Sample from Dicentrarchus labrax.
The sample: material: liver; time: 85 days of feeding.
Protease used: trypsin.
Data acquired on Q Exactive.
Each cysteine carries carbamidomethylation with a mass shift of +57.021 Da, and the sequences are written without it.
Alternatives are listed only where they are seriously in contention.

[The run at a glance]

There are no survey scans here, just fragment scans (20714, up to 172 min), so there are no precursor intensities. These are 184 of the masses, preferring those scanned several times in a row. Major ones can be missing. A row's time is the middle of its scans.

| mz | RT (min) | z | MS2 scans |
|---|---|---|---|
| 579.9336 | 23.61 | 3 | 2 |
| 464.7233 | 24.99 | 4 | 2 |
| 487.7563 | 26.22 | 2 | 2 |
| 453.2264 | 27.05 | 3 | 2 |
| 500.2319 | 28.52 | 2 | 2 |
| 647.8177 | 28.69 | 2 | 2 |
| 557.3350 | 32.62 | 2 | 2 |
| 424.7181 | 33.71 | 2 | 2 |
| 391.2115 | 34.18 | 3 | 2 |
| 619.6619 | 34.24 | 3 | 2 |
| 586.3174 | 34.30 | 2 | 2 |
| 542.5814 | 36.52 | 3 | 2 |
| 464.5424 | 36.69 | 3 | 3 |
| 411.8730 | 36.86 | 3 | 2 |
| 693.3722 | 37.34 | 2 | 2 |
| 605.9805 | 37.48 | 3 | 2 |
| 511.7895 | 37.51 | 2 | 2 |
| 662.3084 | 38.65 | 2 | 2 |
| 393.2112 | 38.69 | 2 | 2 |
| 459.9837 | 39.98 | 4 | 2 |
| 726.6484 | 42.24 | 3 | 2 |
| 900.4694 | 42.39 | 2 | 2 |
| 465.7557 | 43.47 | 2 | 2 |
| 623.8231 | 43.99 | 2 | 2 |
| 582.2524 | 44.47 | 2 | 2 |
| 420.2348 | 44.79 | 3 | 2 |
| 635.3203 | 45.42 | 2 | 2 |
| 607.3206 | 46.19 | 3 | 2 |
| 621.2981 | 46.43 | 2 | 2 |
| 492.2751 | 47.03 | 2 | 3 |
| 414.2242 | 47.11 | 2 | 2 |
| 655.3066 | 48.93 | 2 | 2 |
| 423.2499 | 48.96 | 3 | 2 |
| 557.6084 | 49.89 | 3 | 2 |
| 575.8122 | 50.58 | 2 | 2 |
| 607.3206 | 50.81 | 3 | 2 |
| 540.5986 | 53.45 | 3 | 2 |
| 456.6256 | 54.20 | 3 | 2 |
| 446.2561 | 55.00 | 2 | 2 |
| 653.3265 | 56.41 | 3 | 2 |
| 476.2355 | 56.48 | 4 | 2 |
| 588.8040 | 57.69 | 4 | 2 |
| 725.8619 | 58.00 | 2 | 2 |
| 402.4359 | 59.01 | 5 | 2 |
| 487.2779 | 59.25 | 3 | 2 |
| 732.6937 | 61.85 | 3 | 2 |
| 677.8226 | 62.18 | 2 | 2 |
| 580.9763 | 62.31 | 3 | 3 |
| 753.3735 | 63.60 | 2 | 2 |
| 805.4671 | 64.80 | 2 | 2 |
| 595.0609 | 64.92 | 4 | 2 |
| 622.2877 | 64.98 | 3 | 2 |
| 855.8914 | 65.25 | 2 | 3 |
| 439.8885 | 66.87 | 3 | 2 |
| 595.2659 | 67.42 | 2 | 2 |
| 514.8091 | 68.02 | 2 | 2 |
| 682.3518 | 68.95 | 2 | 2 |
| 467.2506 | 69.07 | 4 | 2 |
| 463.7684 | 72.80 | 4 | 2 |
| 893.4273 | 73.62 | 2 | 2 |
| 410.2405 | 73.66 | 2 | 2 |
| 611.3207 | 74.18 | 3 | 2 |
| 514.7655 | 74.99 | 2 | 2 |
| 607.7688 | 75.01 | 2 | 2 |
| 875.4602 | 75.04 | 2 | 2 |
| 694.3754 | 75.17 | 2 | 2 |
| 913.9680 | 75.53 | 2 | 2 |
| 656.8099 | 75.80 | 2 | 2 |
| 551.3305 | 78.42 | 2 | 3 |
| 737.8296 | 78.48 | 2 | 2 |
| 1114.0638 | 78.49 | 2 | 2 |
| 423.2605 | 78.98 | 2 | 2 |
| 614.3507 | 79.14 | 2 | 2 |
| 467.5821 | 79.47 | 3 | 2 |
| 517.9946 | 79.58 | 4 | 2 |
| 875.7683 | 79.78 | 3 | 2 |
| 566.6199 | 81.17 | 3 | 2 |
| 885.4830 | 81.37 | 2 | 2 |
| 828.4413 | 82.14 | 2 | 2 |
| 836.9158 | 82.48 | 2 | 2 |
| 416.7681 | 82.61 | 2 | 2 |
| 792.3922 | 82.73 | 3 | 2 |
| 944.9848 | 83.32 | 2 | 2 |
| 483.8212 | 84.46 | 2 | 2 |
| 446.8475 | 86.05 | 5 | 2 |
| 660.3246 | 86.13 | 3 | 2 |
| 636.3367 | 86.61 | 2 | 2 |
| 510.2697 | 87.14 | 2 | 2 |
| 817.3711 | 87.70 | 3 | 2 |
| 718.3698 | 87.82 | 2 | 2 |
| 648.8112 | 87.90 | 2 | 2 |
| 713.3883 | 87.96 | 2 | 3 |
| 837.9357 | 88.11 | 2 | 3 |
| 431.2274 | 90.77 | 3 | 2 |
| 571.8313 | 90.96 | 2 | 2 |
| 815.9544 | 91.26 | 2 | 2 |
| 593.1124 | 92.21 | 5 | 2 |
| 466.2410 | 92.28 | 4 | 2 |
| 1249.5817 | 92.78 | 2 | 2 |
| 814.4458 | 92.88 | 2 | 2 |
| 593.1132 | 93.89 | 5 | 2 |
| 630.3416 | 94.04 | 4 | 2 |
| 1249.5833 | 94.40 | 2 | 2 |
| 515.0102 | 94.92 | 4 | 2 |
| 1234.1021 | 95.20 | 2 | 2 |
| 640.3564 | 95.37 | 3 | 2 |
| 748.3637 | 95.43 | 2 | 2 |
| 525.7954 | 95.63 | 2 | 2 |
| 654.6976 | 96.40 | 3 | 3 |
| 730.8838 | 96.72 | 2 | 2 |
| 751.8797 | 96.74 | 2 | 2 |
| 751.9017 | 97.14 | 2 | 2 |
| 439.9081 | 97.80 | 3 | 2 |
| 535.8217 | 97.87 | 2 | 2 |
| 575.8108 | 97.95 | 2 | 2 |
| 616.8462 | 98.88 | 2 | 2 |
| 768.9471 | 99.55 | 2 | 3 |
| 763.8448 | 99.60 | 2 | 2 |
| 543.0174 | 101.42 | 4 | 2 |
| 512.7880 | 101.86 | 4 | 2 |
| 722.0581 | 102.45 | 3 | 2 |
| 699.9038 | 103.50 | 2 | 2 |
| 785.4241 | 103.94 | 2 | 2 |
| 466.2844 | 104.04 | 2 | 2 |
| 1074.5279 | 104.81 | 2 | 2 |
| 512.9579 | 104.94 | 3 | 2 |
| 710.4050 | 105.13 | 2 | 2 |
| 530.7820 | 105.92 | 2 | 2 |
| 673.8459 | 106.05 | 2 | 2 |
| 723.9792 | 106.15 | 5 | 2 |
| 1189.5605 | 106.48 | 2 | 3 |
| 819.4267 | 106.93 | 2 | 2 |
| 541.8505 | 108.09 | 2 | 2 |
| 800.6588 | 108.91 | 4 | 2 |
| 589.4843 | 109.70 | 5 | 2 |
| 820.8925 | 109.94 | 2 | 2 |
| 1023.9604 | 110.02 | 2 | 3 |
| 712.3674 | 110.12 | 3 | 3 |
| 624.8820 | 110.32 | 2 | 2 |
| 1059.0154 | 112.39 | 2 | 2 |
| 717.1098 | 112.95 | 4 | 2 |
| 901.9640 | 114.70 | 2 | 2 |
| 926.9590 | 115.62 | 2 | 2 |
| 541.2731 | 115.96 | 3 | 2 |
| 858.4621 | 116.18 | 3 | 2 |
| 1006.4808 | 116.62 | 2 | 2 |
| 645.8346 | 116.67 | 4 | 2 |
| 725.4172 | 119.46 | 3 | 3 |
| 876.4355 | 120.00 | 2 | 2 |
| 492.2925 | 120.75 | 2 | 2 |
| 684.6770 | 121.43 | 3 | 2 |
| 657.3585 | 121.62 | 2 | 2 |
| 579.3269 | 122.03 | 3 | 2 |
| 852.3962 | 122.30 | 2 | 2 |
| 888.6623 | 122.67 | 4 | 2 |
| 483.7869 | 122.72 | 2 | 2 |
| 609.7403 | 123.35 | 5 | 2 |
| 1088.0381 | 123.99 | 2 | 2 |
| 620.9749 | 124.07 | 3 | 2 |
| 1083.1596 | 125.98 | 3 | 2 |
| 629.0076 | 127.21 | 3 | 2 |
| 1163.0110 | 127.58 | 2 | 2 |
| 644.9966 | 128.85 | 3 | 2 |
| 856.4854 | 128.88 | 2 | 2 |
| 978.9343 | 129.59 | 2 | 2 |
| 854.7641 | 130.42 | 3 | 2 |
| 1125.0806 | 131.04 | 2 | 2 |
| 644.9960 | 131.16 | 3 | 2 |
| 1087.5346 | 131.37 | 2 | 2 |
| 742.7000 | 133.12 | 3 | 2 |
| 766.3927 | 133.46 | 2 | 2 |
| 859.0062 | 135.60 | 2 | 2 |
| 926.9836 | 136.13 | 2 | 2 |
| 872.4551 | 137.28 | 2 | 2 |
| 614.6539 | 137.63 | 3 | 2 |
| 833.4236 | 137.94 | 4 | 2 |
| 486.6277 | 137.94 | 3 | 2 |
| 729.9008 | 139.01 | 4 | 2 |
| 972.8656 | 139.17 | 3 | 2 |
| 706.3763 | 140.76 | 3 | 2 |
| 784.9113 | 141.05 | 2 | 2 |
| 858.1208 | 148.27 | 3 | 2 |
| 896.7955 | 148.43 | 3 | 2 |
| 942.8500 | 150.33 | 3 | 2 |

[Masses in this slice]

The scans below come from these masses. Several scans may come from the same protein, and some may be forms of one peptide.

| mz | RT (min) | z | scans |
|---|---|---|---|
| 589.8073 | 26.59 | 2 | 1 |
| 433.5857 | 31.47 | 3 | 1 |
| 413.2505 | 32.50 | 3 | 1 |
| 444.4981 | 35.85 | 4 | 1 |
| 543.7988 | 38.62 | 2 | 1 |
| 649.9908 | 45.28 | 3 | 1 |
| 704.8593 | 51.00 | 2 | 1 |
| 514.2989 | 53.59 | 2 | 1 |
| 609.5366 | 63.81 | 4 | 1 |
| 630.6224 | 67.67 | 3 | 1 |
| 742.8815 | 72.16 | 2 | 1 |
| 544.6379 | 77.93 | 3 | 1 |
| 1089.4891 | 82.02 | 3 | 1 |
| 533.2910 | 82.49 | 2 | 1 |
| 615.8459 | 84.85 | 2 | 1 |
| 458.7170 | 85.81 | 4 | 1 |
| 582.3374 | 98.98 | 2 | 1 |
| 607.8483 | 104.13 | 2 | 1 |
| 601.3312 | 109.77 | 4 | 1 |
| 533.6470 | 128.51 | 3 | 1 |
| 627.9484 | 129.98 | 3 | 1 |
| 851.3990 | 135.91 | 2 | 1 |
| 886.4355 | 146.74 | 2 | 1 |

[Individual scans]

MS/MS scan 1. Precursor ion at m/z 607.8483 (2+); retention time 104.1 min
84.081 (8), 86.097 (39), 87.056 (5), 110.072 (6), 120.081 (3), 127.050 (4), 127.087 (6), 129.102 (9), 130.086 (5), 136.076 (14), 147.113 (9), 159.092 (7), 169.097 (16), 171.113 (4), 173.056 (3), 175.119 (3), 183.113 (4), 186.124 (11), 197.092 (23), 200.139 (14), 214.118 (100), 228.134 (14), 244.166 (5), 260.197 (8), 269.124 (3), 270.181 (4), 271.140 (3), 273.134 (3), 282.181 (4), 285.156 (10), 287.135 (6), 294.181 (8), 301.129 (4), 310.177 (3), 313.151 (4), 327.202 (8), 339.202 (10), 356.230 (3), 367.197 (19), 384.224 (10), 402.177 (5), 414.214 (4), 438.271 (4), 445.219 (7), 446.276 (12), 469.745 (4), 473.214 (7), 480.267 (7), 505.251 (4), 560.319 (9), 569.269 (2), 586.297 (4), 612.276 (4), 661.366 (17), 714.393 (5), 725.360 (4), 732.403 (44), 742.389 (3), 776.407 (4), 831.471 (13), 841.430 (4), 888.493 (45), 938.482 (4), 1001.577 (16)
Suggested sequence: VNLGVATNWLK
Reliability: firm, 99%
Next best: none
From: NADPH--cytochrome P450 reductase (POR, A0A8C4E776)
Fragment ions: 84.081 (imm K-NH3), 86.097 (imm L/I), 87.056 (imm N), 129.102 (y1-H2O), 130.086 (y1-NH3), 147.113 (y1), 159.092 (imm W), 171.113 (int(LG)), 186.124 (a2), 197.092 (b2-NH3), 200.139 (int(NL-CO)), 214.118 (b2), 228.134 (int(NL)), 260.197 (y2), 269.124 (int(ATN-H2O)), 270.181 (int(LGV)), 273.134 (int(NW-CO)), 285.156 (int(NLG)), 287.135 (int(ATN)), 301.129 (int(NW)), 310.177 (b3-NH3), 327.202 (b3), 356.230 (a4), 367.197 (b4-NH3), 384.224 (b4), 402.177 (int(TNW)), 414.214 (int(NWL)), 446.276 (y3), 473.214 (int(ATNW)), 560.319 (y4), 661.366 (y5), 714.393 (y6-H2O), 732.403 (y6), 831.471 (y7), 888.493 (y8), 1001.577 (y9)

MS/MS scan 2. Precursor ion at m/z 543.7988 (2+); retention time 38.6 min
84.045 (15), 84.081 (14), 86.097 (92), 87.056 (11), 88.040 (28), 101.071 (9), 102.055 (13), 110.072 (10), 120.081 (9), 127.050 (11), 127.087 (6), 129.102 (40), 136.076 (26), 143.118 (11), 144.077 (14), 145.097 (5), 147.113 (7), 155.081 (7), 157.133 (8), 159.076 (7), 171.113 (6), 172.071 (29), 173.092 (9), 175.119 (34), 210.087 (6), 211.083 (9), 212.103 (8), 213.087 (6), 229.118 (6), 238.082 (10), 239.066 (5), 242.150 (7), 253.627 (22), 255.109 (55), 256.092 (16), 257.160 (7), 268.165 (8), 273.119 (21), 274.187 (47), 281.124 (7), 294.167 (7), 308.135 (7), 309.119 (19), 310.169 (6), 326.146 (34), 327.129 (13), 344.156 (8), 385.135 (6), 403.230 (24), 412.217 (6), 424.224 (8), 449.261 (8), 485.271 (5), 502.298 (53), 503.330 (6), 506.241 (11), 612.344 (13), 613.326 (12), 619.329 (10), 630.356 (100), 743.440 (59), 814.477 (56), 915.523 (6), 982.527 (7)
Suggested sequence: NGTAIQVEVR
Reliability: firm, 99%
Next best: none
From: Aminomethyltransferase (amt, A0A8P4G6J8)
Fragment ions: 84.045 (imm E-H2O), 86.097 (imm L/I), 87.056 (a1), 101.071 (imm Q), 102.055 (imm E), 144.077 (a2), 145.097 (int(TA-CO)), 155.081 (int(TA-H2O)), 159.076 (int(GT)), 172.071 (b2), 173.092 (int(TA)), 175.119 (y1), 229.118 (int(VE)), 242.150 (int(IQ)), 255.109 (b3-H2O), 256.092 (b3-NH3), 257.160 (y2-NH3), 273.119 (b3), 274.187 (y2), 326.146 (b4-H2O), 327.129 (b4-NH3), 344.156 (b4), 403.230 (y3), 449.261 (y8-H2O²⁺), 485.271 (y4-NH3), 502.298 (y4), 612.344 (y5-H2O), 613.326 (y5-NH3), 630.356 (y5), 743.440 (y6), 814.477 (y7), 915.523 (y8)

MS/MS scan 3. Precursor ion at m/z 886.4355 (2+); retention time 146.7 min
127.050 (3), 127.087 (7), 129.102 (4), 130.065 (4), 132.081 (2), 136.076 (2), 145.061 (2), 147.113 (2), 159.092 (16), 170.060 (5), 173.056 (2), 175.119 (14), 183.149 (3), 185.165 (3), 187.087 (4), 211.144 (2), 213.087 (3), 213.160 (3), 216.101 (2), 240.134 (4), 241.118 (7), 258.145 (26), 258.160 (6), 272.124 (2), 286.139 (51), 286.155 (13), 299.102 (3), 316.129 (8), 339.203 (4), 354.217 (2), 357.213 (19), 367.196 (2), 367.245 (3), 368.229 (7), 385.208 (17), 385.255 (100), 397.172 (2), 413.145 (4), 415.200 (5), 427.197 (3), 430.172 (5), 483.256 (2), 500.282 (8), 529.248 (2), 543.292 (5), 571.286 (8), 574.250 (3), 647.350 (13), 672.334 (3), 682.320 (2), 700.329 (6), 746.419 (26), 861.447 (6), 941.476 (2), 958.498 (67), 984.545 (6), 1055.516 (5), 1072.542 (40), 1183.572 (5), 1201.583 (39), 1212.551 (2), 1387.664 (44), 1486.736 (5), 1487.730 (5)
Suggested sequence: none found

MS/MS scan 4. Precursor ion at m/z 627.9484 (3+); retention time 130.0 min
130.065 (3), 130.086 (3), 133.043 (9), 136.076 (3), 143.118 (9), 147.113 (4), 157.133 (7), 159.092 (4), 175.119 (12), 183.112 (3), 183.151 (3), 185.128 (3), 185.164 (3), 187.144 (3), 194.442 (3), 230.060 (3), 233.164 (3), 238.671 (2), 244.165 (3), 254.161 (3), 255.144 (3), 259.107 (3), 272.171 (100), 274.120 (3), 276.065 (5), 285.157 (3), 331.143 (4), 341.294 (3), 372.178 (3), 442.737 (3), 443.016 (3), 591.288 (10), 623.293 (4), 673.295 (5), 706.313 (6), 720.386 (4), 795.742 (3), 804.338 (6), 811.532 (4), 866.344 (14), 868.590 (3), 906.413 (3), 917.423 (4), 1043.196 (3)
Suggested sequence: AVGDCLGMLVCDGFDPR
Reliability: firm, 99%
Next best: none
From: Protein scribble homolog (A0A8C4F9Y3)
Fragment ions: 133.043 (imm C(cam)), 143.118 (a2), 175.119 (y1), 254.161 (y2-H2O), 255.144 (y2-NH3), 272.171 (y2), 274.120 (int(CL)), 276.065 (int(DC)), 331.143 (int(CLG)), 591.288 (y5), 673.295 (b7), 706.313 (y6), 804.338 (b8), 866.344 (y7), 917.423 (b9)

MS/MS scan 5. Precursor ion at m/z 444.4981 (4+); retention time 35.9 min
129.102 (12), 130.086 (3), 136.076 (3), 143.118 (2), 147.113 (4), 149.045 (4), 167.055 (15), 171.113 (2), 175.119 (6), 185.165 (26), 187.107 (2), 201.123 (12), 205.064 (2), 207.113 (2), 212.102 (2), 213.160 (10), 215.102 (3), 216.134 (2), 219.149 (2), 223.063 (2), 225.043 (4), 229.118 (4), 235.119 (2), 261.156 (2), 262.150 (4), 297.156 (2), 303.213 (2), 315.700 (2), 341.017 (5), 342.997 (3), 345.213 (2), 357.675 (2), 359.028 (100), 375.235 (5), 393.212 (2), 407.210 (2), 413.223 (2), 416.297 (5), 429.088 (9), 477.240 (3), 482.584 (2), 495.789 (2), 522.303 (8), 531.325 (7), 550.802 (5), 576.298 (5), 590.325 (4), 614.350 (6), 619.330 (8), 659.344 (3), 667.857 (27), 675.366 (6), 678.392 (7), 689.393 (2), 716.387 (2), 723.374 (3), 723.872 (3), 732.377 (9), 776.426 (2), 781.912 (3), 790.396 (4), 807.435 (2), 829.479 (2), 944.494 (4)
Suggested sequence: VLVEPHRHEGVFISR
Reliability: firm, 99%
Next best: none
From: rRNA 2'-O-methyltransferase fibrillarin (A0A8P4K576)
Fragment ions: 175.119 (y1), 185.165 (a2), 213.160 (b2), 262.150 (y2), 375.235 (y3), 413.223 (y10³⁺), 522.303 (y4), 550.802 (y9²⁺), 619.330 (y10²⁺), 659.344 (y11-NH3²⁺), 667.857 (y11²⁺), 678.392 (y6), 723.374 (y12-H2O²⁺), 723.872 (y12-H2O²⁺ M+1), 732.377 (y12²⁺), 781.912 (y13²⁺), 807.435 (y7), 944.494 (y8)

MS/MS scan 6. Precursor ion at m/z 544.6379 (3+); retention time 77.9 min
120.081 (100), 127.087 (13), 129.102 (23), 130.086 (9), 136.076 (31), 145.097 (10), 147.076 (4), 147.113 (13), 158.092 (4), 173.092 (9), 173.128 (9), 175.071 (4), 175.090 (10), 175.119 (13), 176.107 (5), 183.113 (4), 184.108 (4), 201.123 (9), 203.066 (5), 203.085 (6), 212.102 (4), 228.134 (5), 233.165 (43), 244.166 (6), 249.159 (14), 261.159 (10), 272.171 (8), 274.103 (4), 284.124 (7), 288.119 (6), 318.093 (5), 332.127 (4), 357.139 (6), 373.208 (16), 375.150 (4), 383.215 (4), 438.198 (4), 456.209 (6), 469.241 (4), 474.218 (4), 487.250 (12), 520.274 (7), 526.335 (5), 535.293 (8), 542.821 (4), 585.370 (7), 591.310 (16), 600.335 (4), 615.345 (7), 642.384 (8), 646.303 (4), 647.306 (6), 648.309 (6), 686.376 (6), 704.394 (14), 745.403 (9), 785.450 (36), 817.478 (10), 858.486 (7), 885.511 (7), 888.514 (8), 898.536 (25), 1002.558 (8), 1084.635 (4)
Suggested sequence: LFTADSVIGLKNPEK
Reliability: firm, 99%
Next best: none
From: Coatomer subunit delta (arcn1b, A0A8C4DWD4)
Fragment ions: 120.081 (imm F), 129.102 (y1-H2O), 130.086 (y1-NH3), 145.097 (int(TA-CO)), 147.113 (y1), 173.092 (int(TA)), 175.071 (int(DS-CO)), 184.108 (int(NP-CO)), 203.066 (int(DS)), 212.102 (int(NP)), 233.165 (a2), 261.159 (b2), 274.103 (int(ADS)), 288.119 (int(TAD)), 373.208 (y3), 375.150 (int(TADS)), 469.241 (y4-H2O), 487.250 (y4), 542.821 (y10²⁺), 600.335 (y11²⁺), 615.345 (y5), 686.376 (y13²⁺), 785.450 (y7), 898.536 (y8), 1084.635 (y10)
Further peaks fit a co-eluting peptide: LSSDDLNALIAHAHR (3+), giving 175.119 (y1), 201.123 (b2), 383.215 (y3), 520.274 (y4), 591.310 (y5), 704.394 (y6), 817.478 (y7), 888.514 (y8), 1002.558 (y9)

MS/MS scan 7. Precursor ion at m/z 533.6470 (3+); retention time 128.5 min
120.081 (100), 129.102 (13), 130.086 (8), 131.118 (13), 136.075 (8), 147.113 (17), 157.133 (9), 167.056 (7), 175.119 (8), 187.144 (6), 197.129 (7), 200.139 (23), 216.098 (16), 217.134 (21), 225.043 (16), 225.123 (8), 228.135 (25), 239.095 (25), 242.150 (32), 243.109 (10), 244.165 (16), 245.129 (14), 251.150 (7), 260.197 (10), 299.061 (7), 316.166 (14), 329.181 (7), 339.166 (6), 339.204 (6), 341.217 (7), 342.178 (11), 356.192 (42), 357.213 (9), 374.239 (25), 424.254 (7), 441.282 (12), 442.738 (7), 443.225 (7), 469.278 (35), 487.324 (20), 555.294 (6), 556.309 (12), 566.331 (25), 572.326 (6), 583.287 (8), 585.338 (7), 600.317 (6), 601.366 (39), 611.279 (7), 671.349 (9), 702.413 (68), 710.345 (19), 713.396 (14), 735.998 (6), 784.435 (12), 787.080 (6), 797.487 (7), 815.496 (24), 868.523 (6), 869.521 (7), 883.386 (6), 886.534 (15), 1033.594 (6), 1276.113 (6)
Suggested sequence: LQNLPFALTNLNLK
Reliability: firm, 99%
Next best: none
From: Protein scribble homolog (A0A8C4F9Y3)
Fragment ions: 120.081 (imm F), 129.102 (y1-H2O), 130.086 (y1-NH3), 147.113 (y1), 200.139 (int(NL-CO)), 216.098 (int(TN)), 217.134 (int(PF-CO)), 225.123 (b2-NH3), 228.135 (int(NL)), 242.150 (b2), 243.109 (int(QN)), 244.165 (y4²⁺), 245.129 (int(PF)), 260.197 (y2), 316.166 (int(PFA)), 329.181 (int(LTN)), 339.166 (b3-NH3), 341.217 (int(LNL)), 342.178 (int(NLN)), 356.192 (b3), 357.213 (y3-NH3), 374.239 (y3), 441.282 (a4), 443.225 (int(TNLN)), 469.278 (b4), 487.324 (y4), 566.331 (b5), 601.366 (y5), 702.413 (y6), 713.396 (b6), 784.435 (b7), 797.487 (y7-H2O), 815.496 (y7), 868.523 (y8-H2O), 886.534 (y8), 1033.594 (y9)

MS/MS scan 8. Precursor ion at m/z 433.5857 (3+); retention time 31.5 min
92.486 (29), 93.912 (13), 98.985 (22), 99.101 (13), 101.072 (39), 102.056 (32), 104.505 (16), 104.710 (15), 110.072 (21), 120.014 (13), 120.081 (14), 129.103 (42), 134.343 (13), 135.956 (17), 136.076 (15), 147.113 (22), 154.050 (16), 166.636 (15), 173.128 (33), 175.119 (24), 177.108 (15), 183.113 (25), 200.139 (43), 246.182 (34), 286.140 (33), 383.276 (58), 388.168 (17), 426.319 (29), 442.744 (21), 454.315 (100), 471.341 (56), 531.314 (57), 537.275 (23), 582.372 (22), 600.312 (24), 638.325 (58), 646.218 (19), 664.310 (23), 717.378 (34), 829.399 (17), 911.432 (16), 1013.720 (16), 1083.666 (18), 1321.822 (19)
Suggested sequence: RLLAQGEVGEVK
Reliability: firm, 99%
Next best: none
From: Trans-1,2-dihydrobenzene-1,2-diol dehydrogenase (dhdh.2, A0A8P4K8B3)
Fragment ions: 101.072 (imm Q), 102.056 (imm E), 129.103 (y1-H2O), 147.113 (y1), 246.182 (y2), 286.140 (int(GEV)), 383.276 (b3), 426.319 (a4), 454.315 (b4), 531.314 (y5), 582.372 (b5), 717.378 (y7)

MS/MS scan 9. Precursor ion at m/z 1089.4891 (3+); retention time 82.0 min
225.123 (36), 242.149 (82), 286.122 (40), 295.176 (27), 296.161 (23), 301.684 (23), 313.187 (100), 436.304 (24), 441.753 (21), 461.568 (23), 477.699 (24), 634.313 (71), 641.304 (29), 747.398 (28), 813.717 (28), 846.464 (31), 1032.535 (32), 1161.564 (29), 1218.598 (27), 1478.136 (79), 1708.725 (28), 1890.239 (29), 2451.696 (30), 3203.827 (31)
Suggested sequence: QLAPGMVQQMQSVCTDCNGEGEVISEKDR
Reliability: good, 90%
Next best: none
From: DnaJ homolog subfamily A member 2 (dnaja2a, A0A8C4F5Q2)
Fragment ions: 225.123 (b2-NH3), 242.149 (b2), 286.122 (int(PGM)), 295.176 (b3-H2O), 296.161 (b3-NH3), 313.187 (b3), 634.313 (y5), 641.304 (int(PGMVQQ)), 747.398 (y6), 846.464 (y7), 1032.535 (y9), 1161.564 (y10), 1218.598 (y11), 1708.725 (y15)

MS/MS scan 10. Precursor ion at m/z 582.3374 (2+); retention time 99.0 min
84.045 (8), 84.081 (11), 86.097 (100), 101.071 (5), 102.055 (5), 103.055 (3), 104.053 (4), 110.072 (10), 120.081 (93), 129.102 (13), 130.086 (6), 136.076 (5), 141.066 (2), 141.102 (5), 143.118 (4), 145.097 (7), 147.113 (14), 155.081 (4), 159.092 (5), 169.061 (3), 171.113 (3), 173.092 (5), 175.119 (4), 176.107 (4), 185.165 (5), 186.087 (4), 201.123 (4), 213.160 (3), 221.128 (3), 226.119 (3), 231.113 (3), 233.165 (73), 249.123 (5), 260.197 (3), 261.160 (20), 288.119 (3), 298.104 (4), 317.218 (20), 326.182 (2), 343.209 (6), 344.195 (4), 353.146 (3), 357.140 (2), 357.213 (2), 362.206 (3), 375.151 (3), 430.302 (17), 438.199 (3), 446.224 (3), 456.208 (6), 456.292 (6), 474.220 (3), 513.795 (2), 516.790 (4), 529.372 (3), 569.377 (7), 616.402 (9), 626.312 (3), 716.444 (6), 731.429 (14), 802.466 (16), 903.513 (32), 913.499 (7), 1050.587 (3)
Compared with scan 6, this peptide measures about 468.23 Da lighter. Shared peaks include scan 6's b2 and y1. Shifted by that mass: that scan's y7 to 317.218 (y3 here), y8 to 430.302 (y4 here), y10 to 616.402 (y6 here).
Suggested sequence: LFTADSVIGLK
Reliability: firm, 99%
Next best: none
From: Coatomer subunit delta (arcn1b, A0A8C4DWD4)
Fragment ions: 84.081 (imm K-NH3), 86.097 (imm L/I), 120.081 (imm F), 129.102 (y1-H2O), 130.086 (y1-NH3), 143.118 (int(IG-CO)), 145.097 (int(TA-CO)), 147.113 (y1), 155.081 (int(TA-H2O)), 171.113 (int(IG)), 173.092 (int(TA)), 185.165 (int(VI-CO)), 213.160 (int(VI)), 221.128 (int(FT-CO)), 231.113 (int(FT-H2O)), 233.165 (a2), 249.123 (int(FT)), 260.197 (y2), 261.160 (b2), 288.119 (int(TAD)), 317.218 (y3), 344.195 (b3-H2O), 357.213 (y7-H2O²⁺), 362.206 (b3), 375.151 (int(TADS)), 430.302 (y4), 516.790 (y10-H2O²⁺), 529.372 (y5), 616.402 (y6), 731.429 (y7), 802.466 (y8), 903.513 (y9), 1050.587 (y10)

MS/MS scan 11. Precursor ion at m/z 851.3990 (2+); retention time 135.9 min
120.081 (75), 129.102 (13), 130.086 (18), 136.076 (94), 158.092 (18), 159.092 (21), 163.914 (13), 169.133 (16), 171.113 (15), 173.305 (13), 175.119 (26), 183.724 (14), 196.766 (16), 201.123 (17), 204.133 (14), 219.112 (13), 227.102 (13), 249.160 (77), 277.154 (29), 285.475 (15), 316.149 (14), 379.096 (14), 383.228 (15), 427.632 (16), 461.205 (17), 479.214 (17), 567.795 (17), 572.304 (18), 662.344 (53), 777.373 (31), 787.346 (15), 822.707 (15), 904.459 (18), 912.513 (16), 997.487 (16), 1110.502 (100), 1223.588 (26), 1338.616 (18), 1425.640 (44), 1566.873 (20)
Suggested sequence: LYSDIGFEDGWLMR
Reliability: firm, 99%
Next best: none
From: Phospholipase A2, group XV (pla2g15, A0A8P4GFL9)
Fragment ions: 120.081 (imm F), 136.076 (imm Y), 158.092 (y1-NH3), 159.092 (imm W), 171.113 (int(IG)), 175.119 (y1), 249.160 (a2), 277.154 (b2), 316.149 (int(SDI)), 461.205 (b4-H2O), 479.214 (b4), 662.344 (y5), 777.373 (y6), 1110.502 (y9), 1223.588 (y10), 1338.616 (y11), 1425.640 (y12)

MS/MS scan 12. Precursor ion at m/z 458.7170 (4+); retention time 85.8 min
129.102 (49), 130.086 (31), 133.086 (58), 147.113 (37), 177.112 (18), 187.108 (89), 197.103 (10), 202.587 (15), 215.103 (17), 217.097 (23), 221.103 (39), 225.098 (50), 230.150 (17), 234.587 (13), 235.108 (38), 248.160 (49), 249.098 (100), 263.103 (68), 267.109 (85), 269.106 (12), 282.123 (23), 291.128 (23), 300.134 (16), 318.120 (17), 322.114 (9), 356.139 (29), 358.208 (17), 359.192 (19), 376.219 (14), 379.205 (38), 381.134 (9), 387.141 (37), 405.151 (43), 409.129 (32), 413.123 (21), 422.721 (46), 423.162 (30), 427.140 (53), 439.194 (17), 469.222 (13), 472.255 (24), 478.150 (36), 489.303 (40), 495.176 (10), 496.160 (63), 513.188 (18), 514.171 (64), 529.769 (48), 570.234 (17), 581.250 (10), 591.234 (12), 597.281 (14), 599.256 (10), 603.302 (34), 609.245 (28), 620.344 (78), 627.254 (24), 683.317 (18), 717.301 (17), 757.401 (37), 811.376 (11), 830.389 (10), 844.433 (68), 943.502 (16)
Suggested sequence: EHCSIFDVSHMLQTK
Reliability: firm, 99%
Next best: none
From: Aminomethyltransferase (amt, A0A8P4G6J8)
Fragment ions: 129.102 (y1-H2O), 130.086 (y1-NH3), 147.113 (y1), 187.108 (int(VS)), 197.103 (int(SH-CO)), 215.103 (int(DV)), 225.098 (int(SH)), 230.150 (y2-H2O), 235.108 (int(FD-CO)), 248.160 (y2), 249.098 (b2-H2O), 263.103 (int(FD)), 267.109 (b2), 269.106 (int(HM)), 356.139 (int(SHM)), 358.208 (y3-H2O), 359.192 (y3-NH3), 376.219 (y3), 379.205 (y6²⁺), 409.129 (b3-H2O), 422.721 (y7²⁺), 427.140 (b3), 439.194 (int(DVSH)), 469.222 (int(SHML)), 472.255 (y8²⁺), 489.303 (y4), 496.160 (b4-H2O), 514.171 (b4), 529.769 (y9²⁺), 599.256 (a5), 603.302 (y10²⁺), 609.245 (b5-H2O), 620.344 (y5), 627.254 (b5), 757.401 (y6), 844.433 (y7), 943.502 (y8)

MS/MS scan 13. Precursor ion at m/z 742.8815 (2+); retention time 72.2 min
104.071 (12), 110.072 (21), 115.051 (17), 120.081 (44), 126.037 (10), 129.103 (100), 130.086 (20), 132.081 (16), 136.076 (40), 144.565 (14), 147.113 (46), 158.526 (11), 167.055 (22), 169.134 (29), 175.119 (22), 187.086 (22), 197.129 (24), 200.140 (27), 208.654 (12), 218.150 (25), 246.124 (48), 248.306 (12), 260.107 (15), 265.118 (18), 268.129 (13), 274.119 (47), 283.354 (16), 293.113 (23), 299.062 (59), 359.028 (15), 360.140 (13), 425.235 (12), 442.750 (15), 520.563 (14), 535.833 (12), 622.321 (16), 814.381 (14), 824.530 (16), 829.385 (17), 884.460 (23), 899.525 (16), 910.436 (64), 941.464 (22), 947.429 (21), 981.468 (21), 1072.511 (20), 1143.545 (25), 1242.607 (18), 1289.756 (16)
Suggested sequence: KNVAMGYVDAAFAK
Reliability: firm, 99%
Next best: none
From: Aminomethyltransferase (amt, A0A8P4G6J8)
Fragment ions: 120.081 (imm F), 129.103 (y1-H2O), 130.086 (y1-NH3), 136.076 (imm Y), 147.113 (y1), 200.140 (y2-H2O), 218.150 (y2), 260.107 (int(AMG)), 622.321 (y6), 884.460 (y8), 941.464 (y9), 1072.511 (y10), 1143.545 (y11), 1242.607 (y12)

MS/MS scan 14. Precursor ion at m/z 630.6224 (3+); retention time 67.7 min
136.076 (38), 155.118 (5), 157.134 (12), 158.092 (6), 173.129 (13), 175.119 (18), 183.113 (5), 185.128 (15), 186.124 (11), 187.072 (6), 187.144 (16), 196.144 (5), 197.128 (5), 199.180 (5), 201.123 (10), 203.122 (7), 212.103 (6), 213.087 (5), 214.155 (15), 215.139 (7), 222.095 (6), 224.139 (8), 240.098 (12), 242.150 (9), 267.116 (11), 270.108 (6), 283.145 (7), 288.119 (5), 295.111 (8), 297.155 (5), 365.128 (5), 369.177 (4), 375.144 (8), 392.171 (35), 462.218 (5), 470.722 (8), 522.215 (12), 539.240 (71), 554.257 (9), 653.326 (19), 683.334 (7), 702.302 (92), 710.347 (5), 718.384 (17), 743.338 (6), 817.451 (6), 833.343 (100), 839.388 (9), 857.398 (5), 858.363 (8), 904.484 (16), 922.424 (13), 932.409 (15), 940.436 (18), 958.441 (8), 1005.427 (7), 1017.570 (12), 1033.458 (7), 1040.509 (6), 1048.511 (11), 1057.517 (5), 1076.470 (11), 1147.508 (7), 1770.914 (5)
Suggested sequence: EQGKEVGETVMYFGCR
Reliability: good, 90%
Next best: none
From: NADPH--cytochrome P450 reductase (POR, A0A8C4E776)
Fragment ions: 136.076 (imm Y), 158.092 (y1-NH3), 173.129 (int(TV-CO)), 175.119 (y1), 183.113 (int(TV-H2O)), 186.124 (int(GK)), 187.072 (int(GE)), 201.123 (int(TV)), 240.098 (b2-H2O), 267.116 (int(MY-CO)), 270.108 (int(GET-H2O)), 288.119 (int(GET)), 295.111 (int(MY)), 365.128 (int(FGC)), 375.144 (y3-NH3), 392.171 (y3), 470.722 (b9-H2O²⁺), 522.215 (y4-NH3), 539.240 (y4), 554.257 (b5-H2O), 653.326 (b6-H2O), 702.302 (y5), 710.347 (b7-H2O), 833.343 (y6), 839.388 (b8-H2O), 857.398 (b8), 932.409 (y7), 940.436 (b9-H2O), 958.441 (b9), 1033.458 (y8), 1057.517 (b10)

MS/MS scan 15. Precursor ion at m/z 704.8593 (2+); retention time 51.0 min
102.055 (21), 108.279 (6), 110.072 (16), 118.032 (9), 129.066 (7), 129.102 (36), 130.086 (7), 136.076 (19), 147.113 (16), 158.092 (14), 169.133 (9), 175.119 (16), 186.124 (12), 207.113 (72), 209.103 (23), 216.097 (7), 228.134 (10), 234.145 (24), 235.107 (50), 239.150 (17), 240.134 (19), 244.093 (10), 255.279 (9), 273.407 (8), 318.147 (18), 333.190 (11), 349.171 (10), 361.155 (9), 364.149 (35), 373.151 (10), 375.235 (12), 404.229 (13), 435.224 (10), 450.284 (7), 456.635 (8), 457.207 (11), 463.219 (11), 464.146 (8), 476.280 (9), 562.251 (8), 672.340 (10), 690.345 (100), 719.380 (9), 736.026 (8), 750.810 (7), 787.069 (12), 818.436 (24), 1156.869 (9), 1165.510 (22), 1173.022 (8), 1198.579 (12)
Suggested sequence: SFEVQKPPFDSK
Reliability: firm, 99%
Next best: none
From: NADPH--cytochrome P450 reductase (POR, A0A8C4E776)
Fragment ions: 102.055 (imm E), 129.102 (y1-H2O), 130.086 (y1-NH3), 147.113 (y1), 207.113 (a2), 228.134 (int(VQ)), 234.145 (y2), 235.107 (b2), 349.171 (y3), 364.149 (b3), 435.224 (a4), 457.207 (int(PPFD)), 463.219 (b4), 672.340 (y6-H2O), 690.345 (y6), 719.380 (b6), 818.436 (y7)

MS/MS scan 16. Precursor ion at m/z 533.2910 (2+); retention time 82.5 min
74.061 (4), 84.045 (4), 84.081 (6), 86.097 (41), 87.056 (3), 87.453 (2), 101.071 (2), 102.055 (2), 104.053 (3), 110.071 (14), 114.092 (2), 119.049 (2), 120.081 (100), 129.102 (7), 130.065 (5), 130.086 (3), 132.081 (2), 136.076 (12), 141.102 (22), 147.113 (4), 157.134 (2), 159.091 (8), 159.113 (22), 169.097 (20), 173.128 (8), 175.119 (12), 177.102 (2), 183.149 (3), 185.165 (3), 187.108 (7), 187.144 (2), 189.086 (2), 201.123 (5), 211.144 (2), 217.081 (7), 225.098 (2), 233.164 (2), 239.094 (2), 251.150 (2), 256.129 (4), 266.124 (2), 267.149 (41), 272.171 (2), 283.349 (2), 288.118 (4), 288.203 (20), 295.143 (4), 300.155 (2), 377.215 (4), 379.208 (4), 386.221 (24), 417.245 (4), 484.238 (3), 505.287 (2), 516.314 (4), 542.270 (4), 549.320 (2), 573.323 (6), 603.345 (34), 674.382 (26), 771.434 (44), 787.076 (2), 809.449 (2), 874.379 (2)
Suggested sequence: FFPASVEIR
Reliability: firm, 99%
Next best: none
From: Trans-1,2-dihydrobenzene-1,2-diol dehydrogenase (dhdh.2, A0A8P4K8B3)
Fragment ions: 84.045 (imm E-H2O), 86.097 (imm L/I), 102.055 (imm E), 120.081 (imm F), 141.102 (int(PA-CO)), 159.113 (int(SV-CO)), 169.097 (int(PA)), 175.119 (y1), 187.108 (int(SV)), 256.129 (int(PAS)), 267.149 (a2), 288.203 (y2), 295.143 (b2), 377.215 (y7-H2O²⁺), 386.221 (y7²⁺), 417.245 (y3), 484.238 (int(PASVE)), 516.314 (y4), 603.345 (y5), 674.382 (y6), 771.434 (y7)

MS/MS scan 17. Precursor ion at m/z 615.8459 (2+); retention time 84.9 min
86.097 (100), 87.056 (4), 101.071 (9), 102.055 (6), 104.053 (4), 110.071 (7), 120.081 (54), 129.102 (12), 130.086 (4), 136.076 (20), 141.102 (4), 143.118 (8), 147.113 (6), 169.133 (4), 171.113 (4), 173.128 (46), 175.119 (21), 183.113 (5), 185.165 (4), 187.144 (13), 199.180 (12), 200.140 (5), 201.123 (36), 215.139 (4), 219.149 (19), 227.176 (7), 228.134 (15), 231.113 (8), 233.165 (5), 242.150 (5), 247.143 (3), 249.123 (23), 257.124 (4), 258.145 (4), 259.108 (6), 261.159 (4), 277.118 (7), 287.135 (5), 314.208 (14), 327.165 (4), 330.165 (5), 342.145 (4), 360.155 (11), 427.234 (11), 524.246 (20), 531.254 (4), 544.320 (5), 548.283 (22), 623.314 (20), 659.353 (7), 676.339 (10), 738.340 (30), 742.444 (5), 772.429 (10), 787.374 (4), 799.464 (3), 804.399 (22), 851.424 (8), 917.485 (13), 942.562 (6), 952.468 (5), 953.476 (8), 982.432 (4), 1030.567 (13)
Suggested sequence: SILLQQPFER
Reliability: firm, 99%
Next best: none
From: Syntrophin alpha 1 (snta1, A0A8C4F4U0)
Fragment ions: 86.097 (imm L/I), 101.071 (imm Q), 102.055 (imm E), 120.081 (imm F), 173.128 (a2), 175.119 (y1), 183.113 (b2-H2O), 199.180 (int(IL-CO)), 201.123 (b2), 227.176 (int(IL)), 242.150 (int(LQ)), 257.124 (int(QQ)), 287.135 (y2-NH3), 314.208 (b3), 531.254 (y4-NH3), 548.283 (y4), 676.339 (y5), 787.374 (y6-NH3), 804.399 (y6), 917.485 (y7), 1030.567 (y8)
Further peaks fit a co-eluting peptide: EFTIDVGYER (2+), giving 277.118 (b2), 524.246 (y4), 623.314 (y5), 738.340 (y6), 851.424 (y7), 952.468 (y8)

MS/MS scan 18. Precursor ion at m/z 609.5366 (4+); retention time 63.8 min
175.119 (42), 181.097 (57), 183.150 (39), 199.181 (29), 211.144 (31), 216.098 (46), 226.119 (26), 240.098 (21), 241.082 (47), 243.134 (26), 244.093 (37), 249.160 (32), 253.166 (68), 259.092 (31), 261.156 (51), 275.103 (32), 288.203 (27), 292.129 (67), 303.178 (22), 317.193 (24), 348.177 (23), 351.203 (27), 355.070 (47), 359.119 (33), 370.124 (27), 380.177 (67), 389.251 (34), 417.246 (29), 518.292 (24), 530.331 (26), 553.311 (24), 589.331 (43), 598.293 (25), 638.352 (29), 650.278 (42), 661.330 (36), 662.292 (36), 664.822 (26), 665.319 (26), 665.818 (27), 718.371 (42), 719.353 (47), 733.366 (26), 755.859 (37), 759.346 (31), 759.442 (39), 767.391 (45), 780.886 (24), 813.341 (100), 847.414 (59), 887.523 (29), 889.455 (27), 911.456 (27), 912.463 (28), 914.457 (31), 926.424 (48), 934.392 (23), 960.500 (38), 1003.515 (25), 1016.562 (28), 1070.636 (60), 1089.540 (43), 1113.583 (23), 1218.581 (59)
Suggested sequence: YKNEDYIYQEELEEAEKNK
Reliability: firm, 99%
Next best: none
From: NADPH--cytochrome P450 reductase (POR, A0A8C4E776)
Fragment ions: 261.156 (y2), 359.119 (int(NED)), 389.251 (y3), 518.292 (y4), 589.331 (y5), 650.278 (b5), 664.822 (y11-H2O²⁺), 665.319 (y11-H2O²⁺ M+1), 665.818 (y11-H2O²⁺ M+2), 718.371 (y6), 813.341 (b6), 847.414 (y7), 926.424 (b7), 960.500 (y8), 1089.540 (y9), 1218.581 (y10)

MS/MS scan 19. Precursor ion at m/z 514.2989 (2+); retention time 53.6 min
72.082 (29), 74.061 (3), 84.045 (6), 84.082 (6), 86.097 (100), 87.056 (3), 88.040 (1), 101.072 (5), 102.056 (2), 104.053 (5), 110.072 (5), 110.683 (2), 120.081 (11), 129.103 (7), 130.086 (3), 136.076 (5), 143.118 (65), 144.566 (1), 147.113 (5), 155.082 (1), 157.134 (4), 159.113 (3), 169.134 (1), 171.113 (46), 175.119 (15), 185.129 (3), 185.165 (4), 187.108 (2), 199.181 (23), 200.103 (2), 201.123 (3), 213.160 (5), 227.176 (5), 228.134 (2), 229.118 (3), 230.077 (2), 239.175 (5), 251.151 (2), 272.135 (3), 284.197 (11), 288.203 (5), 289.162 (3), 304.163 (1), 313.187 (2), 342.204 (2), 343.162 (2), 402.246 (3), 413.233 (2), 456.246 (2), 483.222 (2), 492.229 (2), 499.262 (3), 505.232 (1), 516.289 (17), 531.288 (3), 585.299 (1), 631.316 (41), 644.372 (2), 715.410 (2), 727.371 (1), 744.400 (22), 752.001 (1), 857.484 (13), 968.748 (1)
Suggested sequence: AVLIDNINR
Reliability: firm, 99%
Next best: none
From: Eukaryotic translation initiation factor 2 subunit 1 (eif2s1b, A0A8C4IF41)
Fragment ions: 72.082 (imm V), 86.097 (imm L/I), 87.056 (imm N), 88.040 (imm D), 143.118 (a2), 171.113 (b2), 175.119 (y1), 185.165 (int(VL-CO)), 199.181 (int(LI-CO)), 201.123 (int(ID-CO)), 213.160 (int(VL)), 227.176 (int(LI)), 228.134 (int(NI)), 229.118 (int(ID)), 230.077 (int(DN)), 272.135 (y2-NH3), 284.197 (b3), 289.162 (y2), 342.204 (int(LID)), 343.162 (int(IDN)), 402.246 (y3), 456.246 (int(LIDN)), 499.262 (y4-NH3), 516.289 (y4), 631.316 (y5), 727.371 (y6-NH3), 744.400 (y6), 857.484 (y7)

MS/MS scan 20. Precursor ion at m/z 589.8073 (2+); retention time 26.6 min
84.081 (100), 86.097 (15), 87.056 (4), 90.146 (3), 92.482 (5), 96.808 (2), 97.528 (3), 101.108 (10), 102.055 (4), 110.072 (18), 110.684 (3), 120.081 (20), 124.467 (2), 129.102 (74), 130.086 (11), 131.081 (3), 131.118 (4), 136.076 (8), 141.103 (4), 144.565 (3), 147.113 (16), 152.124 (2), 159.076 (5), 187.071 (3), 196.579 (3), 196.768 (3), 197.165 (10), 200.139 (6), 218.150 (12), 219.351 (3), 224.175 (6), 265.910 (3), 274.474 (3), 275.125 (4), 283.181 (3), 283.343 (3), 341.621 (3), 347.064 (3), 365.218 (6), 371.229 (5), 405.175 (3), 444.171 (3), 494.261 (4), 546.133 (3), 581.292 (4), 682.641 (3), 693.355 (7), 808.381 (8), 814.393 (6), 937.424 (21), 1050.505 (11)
Suggested sequence: KLEDAQEFAK
Reliability: firm, 99%
Next best: none
From: Trans-1,2-dihydrobenzene-1,2-diol dehydrogenase (dhdh.2, A0A8P4K8B3)
Fragment ions: 84.081 (imm K-NH3), 86.097 (imm L/I), 101.108 (a1), 102.055 (imm E), 120.081 (imm F), 129.102 (y1-H2O), 130.086 (y1-NH3), 147.113 (y1), 200.139 (y2-H2O), 218.150 (y2), 224.175 (b2-H2O), 365.218 (y3), 371.229 (b3), 405.175 (int(QEF)), 444.171 (int(EDAQ)), 494.261 (y4), 581.292 (precursor-NH3²⁺), 693.355 (y6), 808.381 (y7), 814.393 (b7), 937.424 (y8), 1050.505 (y9)

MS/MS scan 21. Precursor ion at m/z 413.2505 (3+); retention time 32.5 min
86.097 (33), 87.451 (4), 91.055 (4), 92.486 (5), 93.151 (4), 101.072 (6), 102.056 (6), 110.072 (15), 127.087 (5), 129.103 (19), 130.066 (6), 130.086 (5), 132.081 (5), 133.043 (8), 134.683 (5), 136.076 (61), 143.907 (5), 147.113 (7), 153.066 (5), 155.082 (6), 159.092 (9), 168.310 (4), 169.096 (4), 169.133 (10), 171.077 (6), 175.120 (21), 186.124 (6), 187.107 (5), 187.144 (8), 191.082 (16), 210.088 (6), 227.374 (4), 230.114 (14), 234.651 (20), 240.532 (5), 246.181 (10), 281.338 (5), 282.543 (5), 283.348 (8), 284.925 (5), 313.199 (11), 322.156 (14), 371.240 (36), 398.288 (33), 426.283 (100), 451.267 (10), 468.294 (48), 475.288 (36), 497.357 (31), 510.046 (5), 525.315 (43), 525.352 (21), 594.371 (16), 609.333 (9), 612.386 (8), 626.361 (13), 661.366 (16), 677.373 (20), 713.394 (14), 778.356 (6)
Suggested sequence: RVGLVSTGPPVR
Reliability: firm, 99%
Next best: none
From: Aminomethyltransferase (amt, A0A8P4G6J8)
Fragment ions: 86.097 (imm L/I), 127.087 (int(GP-CO)), 155.082 (int(GP)), 169.096 (int(VS-H2O)), 175.120 (y1), 186.124 (y3²⁺), 187.107 (int(VS)), 234.651 (y4²⁺), 313.199 (b3), 371.240 (y3), 398.288 (a4), 426.283 (b4), 451.267 (y4-NH3), 468.294 (y4), 497.357 (a5), 525.315 (y5), 525.352 (b5), 594.371 (b6-H2O), 609.333 (y6-NH3), 612.386 (b6), 626.361 (y6), 713.394 (y7)

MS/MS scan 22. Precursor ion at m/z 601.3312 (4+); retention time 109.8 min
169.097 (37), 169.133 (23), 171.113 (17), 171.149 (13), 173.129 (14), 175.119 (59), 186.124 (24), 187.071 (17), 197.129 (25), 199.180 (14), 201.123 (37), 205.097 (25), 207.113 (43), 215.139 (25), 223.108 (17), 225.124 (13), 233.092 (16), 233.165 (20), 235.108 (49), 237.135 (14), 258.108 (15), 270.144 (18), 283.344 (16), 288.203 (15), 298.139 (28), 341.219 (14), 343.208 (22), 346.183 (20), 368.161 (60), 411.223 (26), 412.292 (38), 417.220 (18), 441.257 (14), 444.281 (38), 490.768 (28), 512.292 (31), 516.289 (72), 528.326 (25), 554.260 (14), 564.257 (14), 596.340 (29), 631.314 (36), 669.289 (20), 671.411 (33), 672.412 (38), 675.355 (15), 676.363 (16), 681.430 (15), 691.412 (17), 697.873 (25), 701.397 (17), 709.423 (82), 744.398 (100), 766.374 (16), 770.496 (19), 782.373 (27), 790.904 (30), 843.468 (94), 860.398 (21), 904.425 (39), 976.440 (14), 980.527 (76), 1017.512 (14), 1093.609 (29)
Suggested sequence: LGKLPAELADATELHVLDVAGNR
Reliability: firm, 99%
Next best: none
From: Protein scribble homolog (A0A8C4F9Y3)
Fragment ions: 169.097 (int(PA)), 171.113 (b2), 175.119 (y1), 186.124 (int(GK)), 187.071 (int(AD)), 237.135 (int(HV)), 258.108 (int(ADA)), 298.139 (int(PAE)), 346.183 (y3), 411.223 (int(LPAE)), 412.292 (b4), 417.220 (y4), 490.768 (y9²⁺), 516.289 (y5), 631.314 (y6), 681.430 (a7), 691.412 (b7-H2O), 697.873 (y13²⁺), 709.423 (b7), 744.398 (y7), 790.904 (y15²⁺), 843.468 (y8), 980.527 (y9), 1093.609 (y10)

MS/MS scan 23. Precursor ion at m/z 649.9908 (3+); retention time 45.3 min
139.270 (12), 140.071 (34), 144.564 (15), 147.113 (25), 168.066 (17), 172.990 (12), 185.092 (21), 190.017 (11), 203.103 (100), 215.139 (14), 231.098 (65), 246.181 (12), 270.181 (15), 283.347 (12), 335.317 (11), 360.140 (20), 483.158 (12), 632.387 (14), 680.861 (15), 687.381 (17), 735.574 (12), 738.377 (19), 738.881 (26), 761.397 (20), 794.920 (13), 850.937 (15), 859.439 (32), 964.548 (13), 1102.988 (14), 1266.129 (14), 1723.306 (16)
Suggested sequence: TEELDDSRLQVNSSQVK
Reliability: good, 90%
Next best: none
From: Protein scribble homolog (A0A8C4F9Y3)
Fragment ions: 147.113 (y1), 203.103 (a2), 231.098 (b2), 246.181 (y2), 360.140 (b3), 680.861 (y12²⁺), 738.377 (y13²⁺), 738.881 (y13²⁺ M+1), 794.920 (y14²⁺), 859.439 (y15²⁺)

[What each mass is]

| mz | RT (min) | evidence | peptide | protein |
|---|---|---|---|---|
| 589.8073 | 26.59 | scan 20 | KLEDAQEFAK | dhdh.2 |
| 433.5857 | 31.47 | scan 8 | RLLAQGEVGEVK | dhdh.2 |
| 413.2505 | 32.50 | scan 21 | RVGLVSTGPPVR | amt |
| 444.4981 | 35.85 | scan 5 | VLVEPHRHEGVFISR | rRNA 2'-O-methyltransferase fibrillarin (A0A8P4K576) |
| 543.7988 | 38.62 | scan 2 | NGTAIQVEVR | amt |
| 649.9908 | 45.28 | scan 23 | TEELDDSRLQVNSSQVK | Protein scribble homolog (A0A8C4F9Y3) |
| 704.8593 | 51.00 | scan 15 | SFEVQKPPFDSK | POR |
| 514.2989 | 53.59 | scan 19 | AVLIDNINR | eif2s1b |
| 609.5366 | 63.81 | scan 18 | YKNEDYIYQEELEEAEKNK | POR |
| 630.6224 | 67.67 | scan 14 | EQGKEVGETVMYFGCR | POR |
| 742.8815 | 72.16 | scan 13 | KNVAMGYVDAAFAK | amt |
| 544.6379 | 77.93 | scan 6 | LFTADSVIGLKNPEK | arcn1b |
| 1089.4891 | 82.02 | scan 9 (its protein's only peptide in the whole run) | QLAPGMVQQMQSVCTDCNGEGEVISEKDR | dnaja2a (rests on one peptide) |
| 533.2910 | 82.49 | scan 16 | FFPASVEIR | dhdh.2 |
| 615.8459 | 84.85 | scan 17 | SILLQQPFER | snta1 |
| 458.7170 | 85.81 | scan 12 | EHCSIFDVSHMLQTK | amt |
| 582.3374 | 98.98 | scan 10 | LFTADSVIGLK | arcn1b |
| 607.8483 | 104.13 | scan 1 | VNLGVATNWLK | POR |
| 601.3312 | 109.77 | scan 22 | LGKLPAELADATELHVLDVAGNR | Protein scribble homolog (A0A8C4F9Y3) |
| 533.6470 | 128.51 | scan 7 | LQNLPFALTNLNLK | Protein scribble homolog (A0A8C4F9Y3) |
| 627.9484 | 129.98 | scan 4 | AVGDCLGMLVCDGFDPR | Protein scribble homolog (A0A8C4F9Y3) |
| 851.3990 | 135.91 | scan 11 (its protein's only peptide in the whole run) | LYSDIGFEDGWLMR | pla2g15 (rests on one peptide) |
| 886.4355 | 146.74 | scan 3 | unknown | - |

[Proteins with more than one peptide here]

- Scans 1, 14, 15 and 18: 4 peptides of NADPH--cytochrome P450 reductase (POR, A0A8C4E776). These scans cover residues 272-283, 489-499 and 555-589 of its 681 residues.
- Scans 2, 12, 13 and 21: 4 peptides of Aminomethyltransferase (amt, A0A8P4G6J8). These scans cover residues 151-165, 397-408 and 435-458 of its 479 residues.
- Scans 4, 7, 22 and 23: 4 peptides of Protein scribble homolog (A0A8C4F9Y3). These scans cover residues 347-383, 678-694 and 1163-1179 of its 1765 residues.
- Scans 6 and 10: 2 peptides of Coatomer subunit delta (arcn1b, A0A8C4DWD4). These scans cover residues 359-373 of its 533 residues.
- Scans 8, 16 and 20: 3 peptides of Trans-1,2-dihydrobenzene-1,2-diol dehydrogenase (dhdh.2, A0A8P4K8B3). These scans cover residues 38-47 and 128-148 of its 334 residues.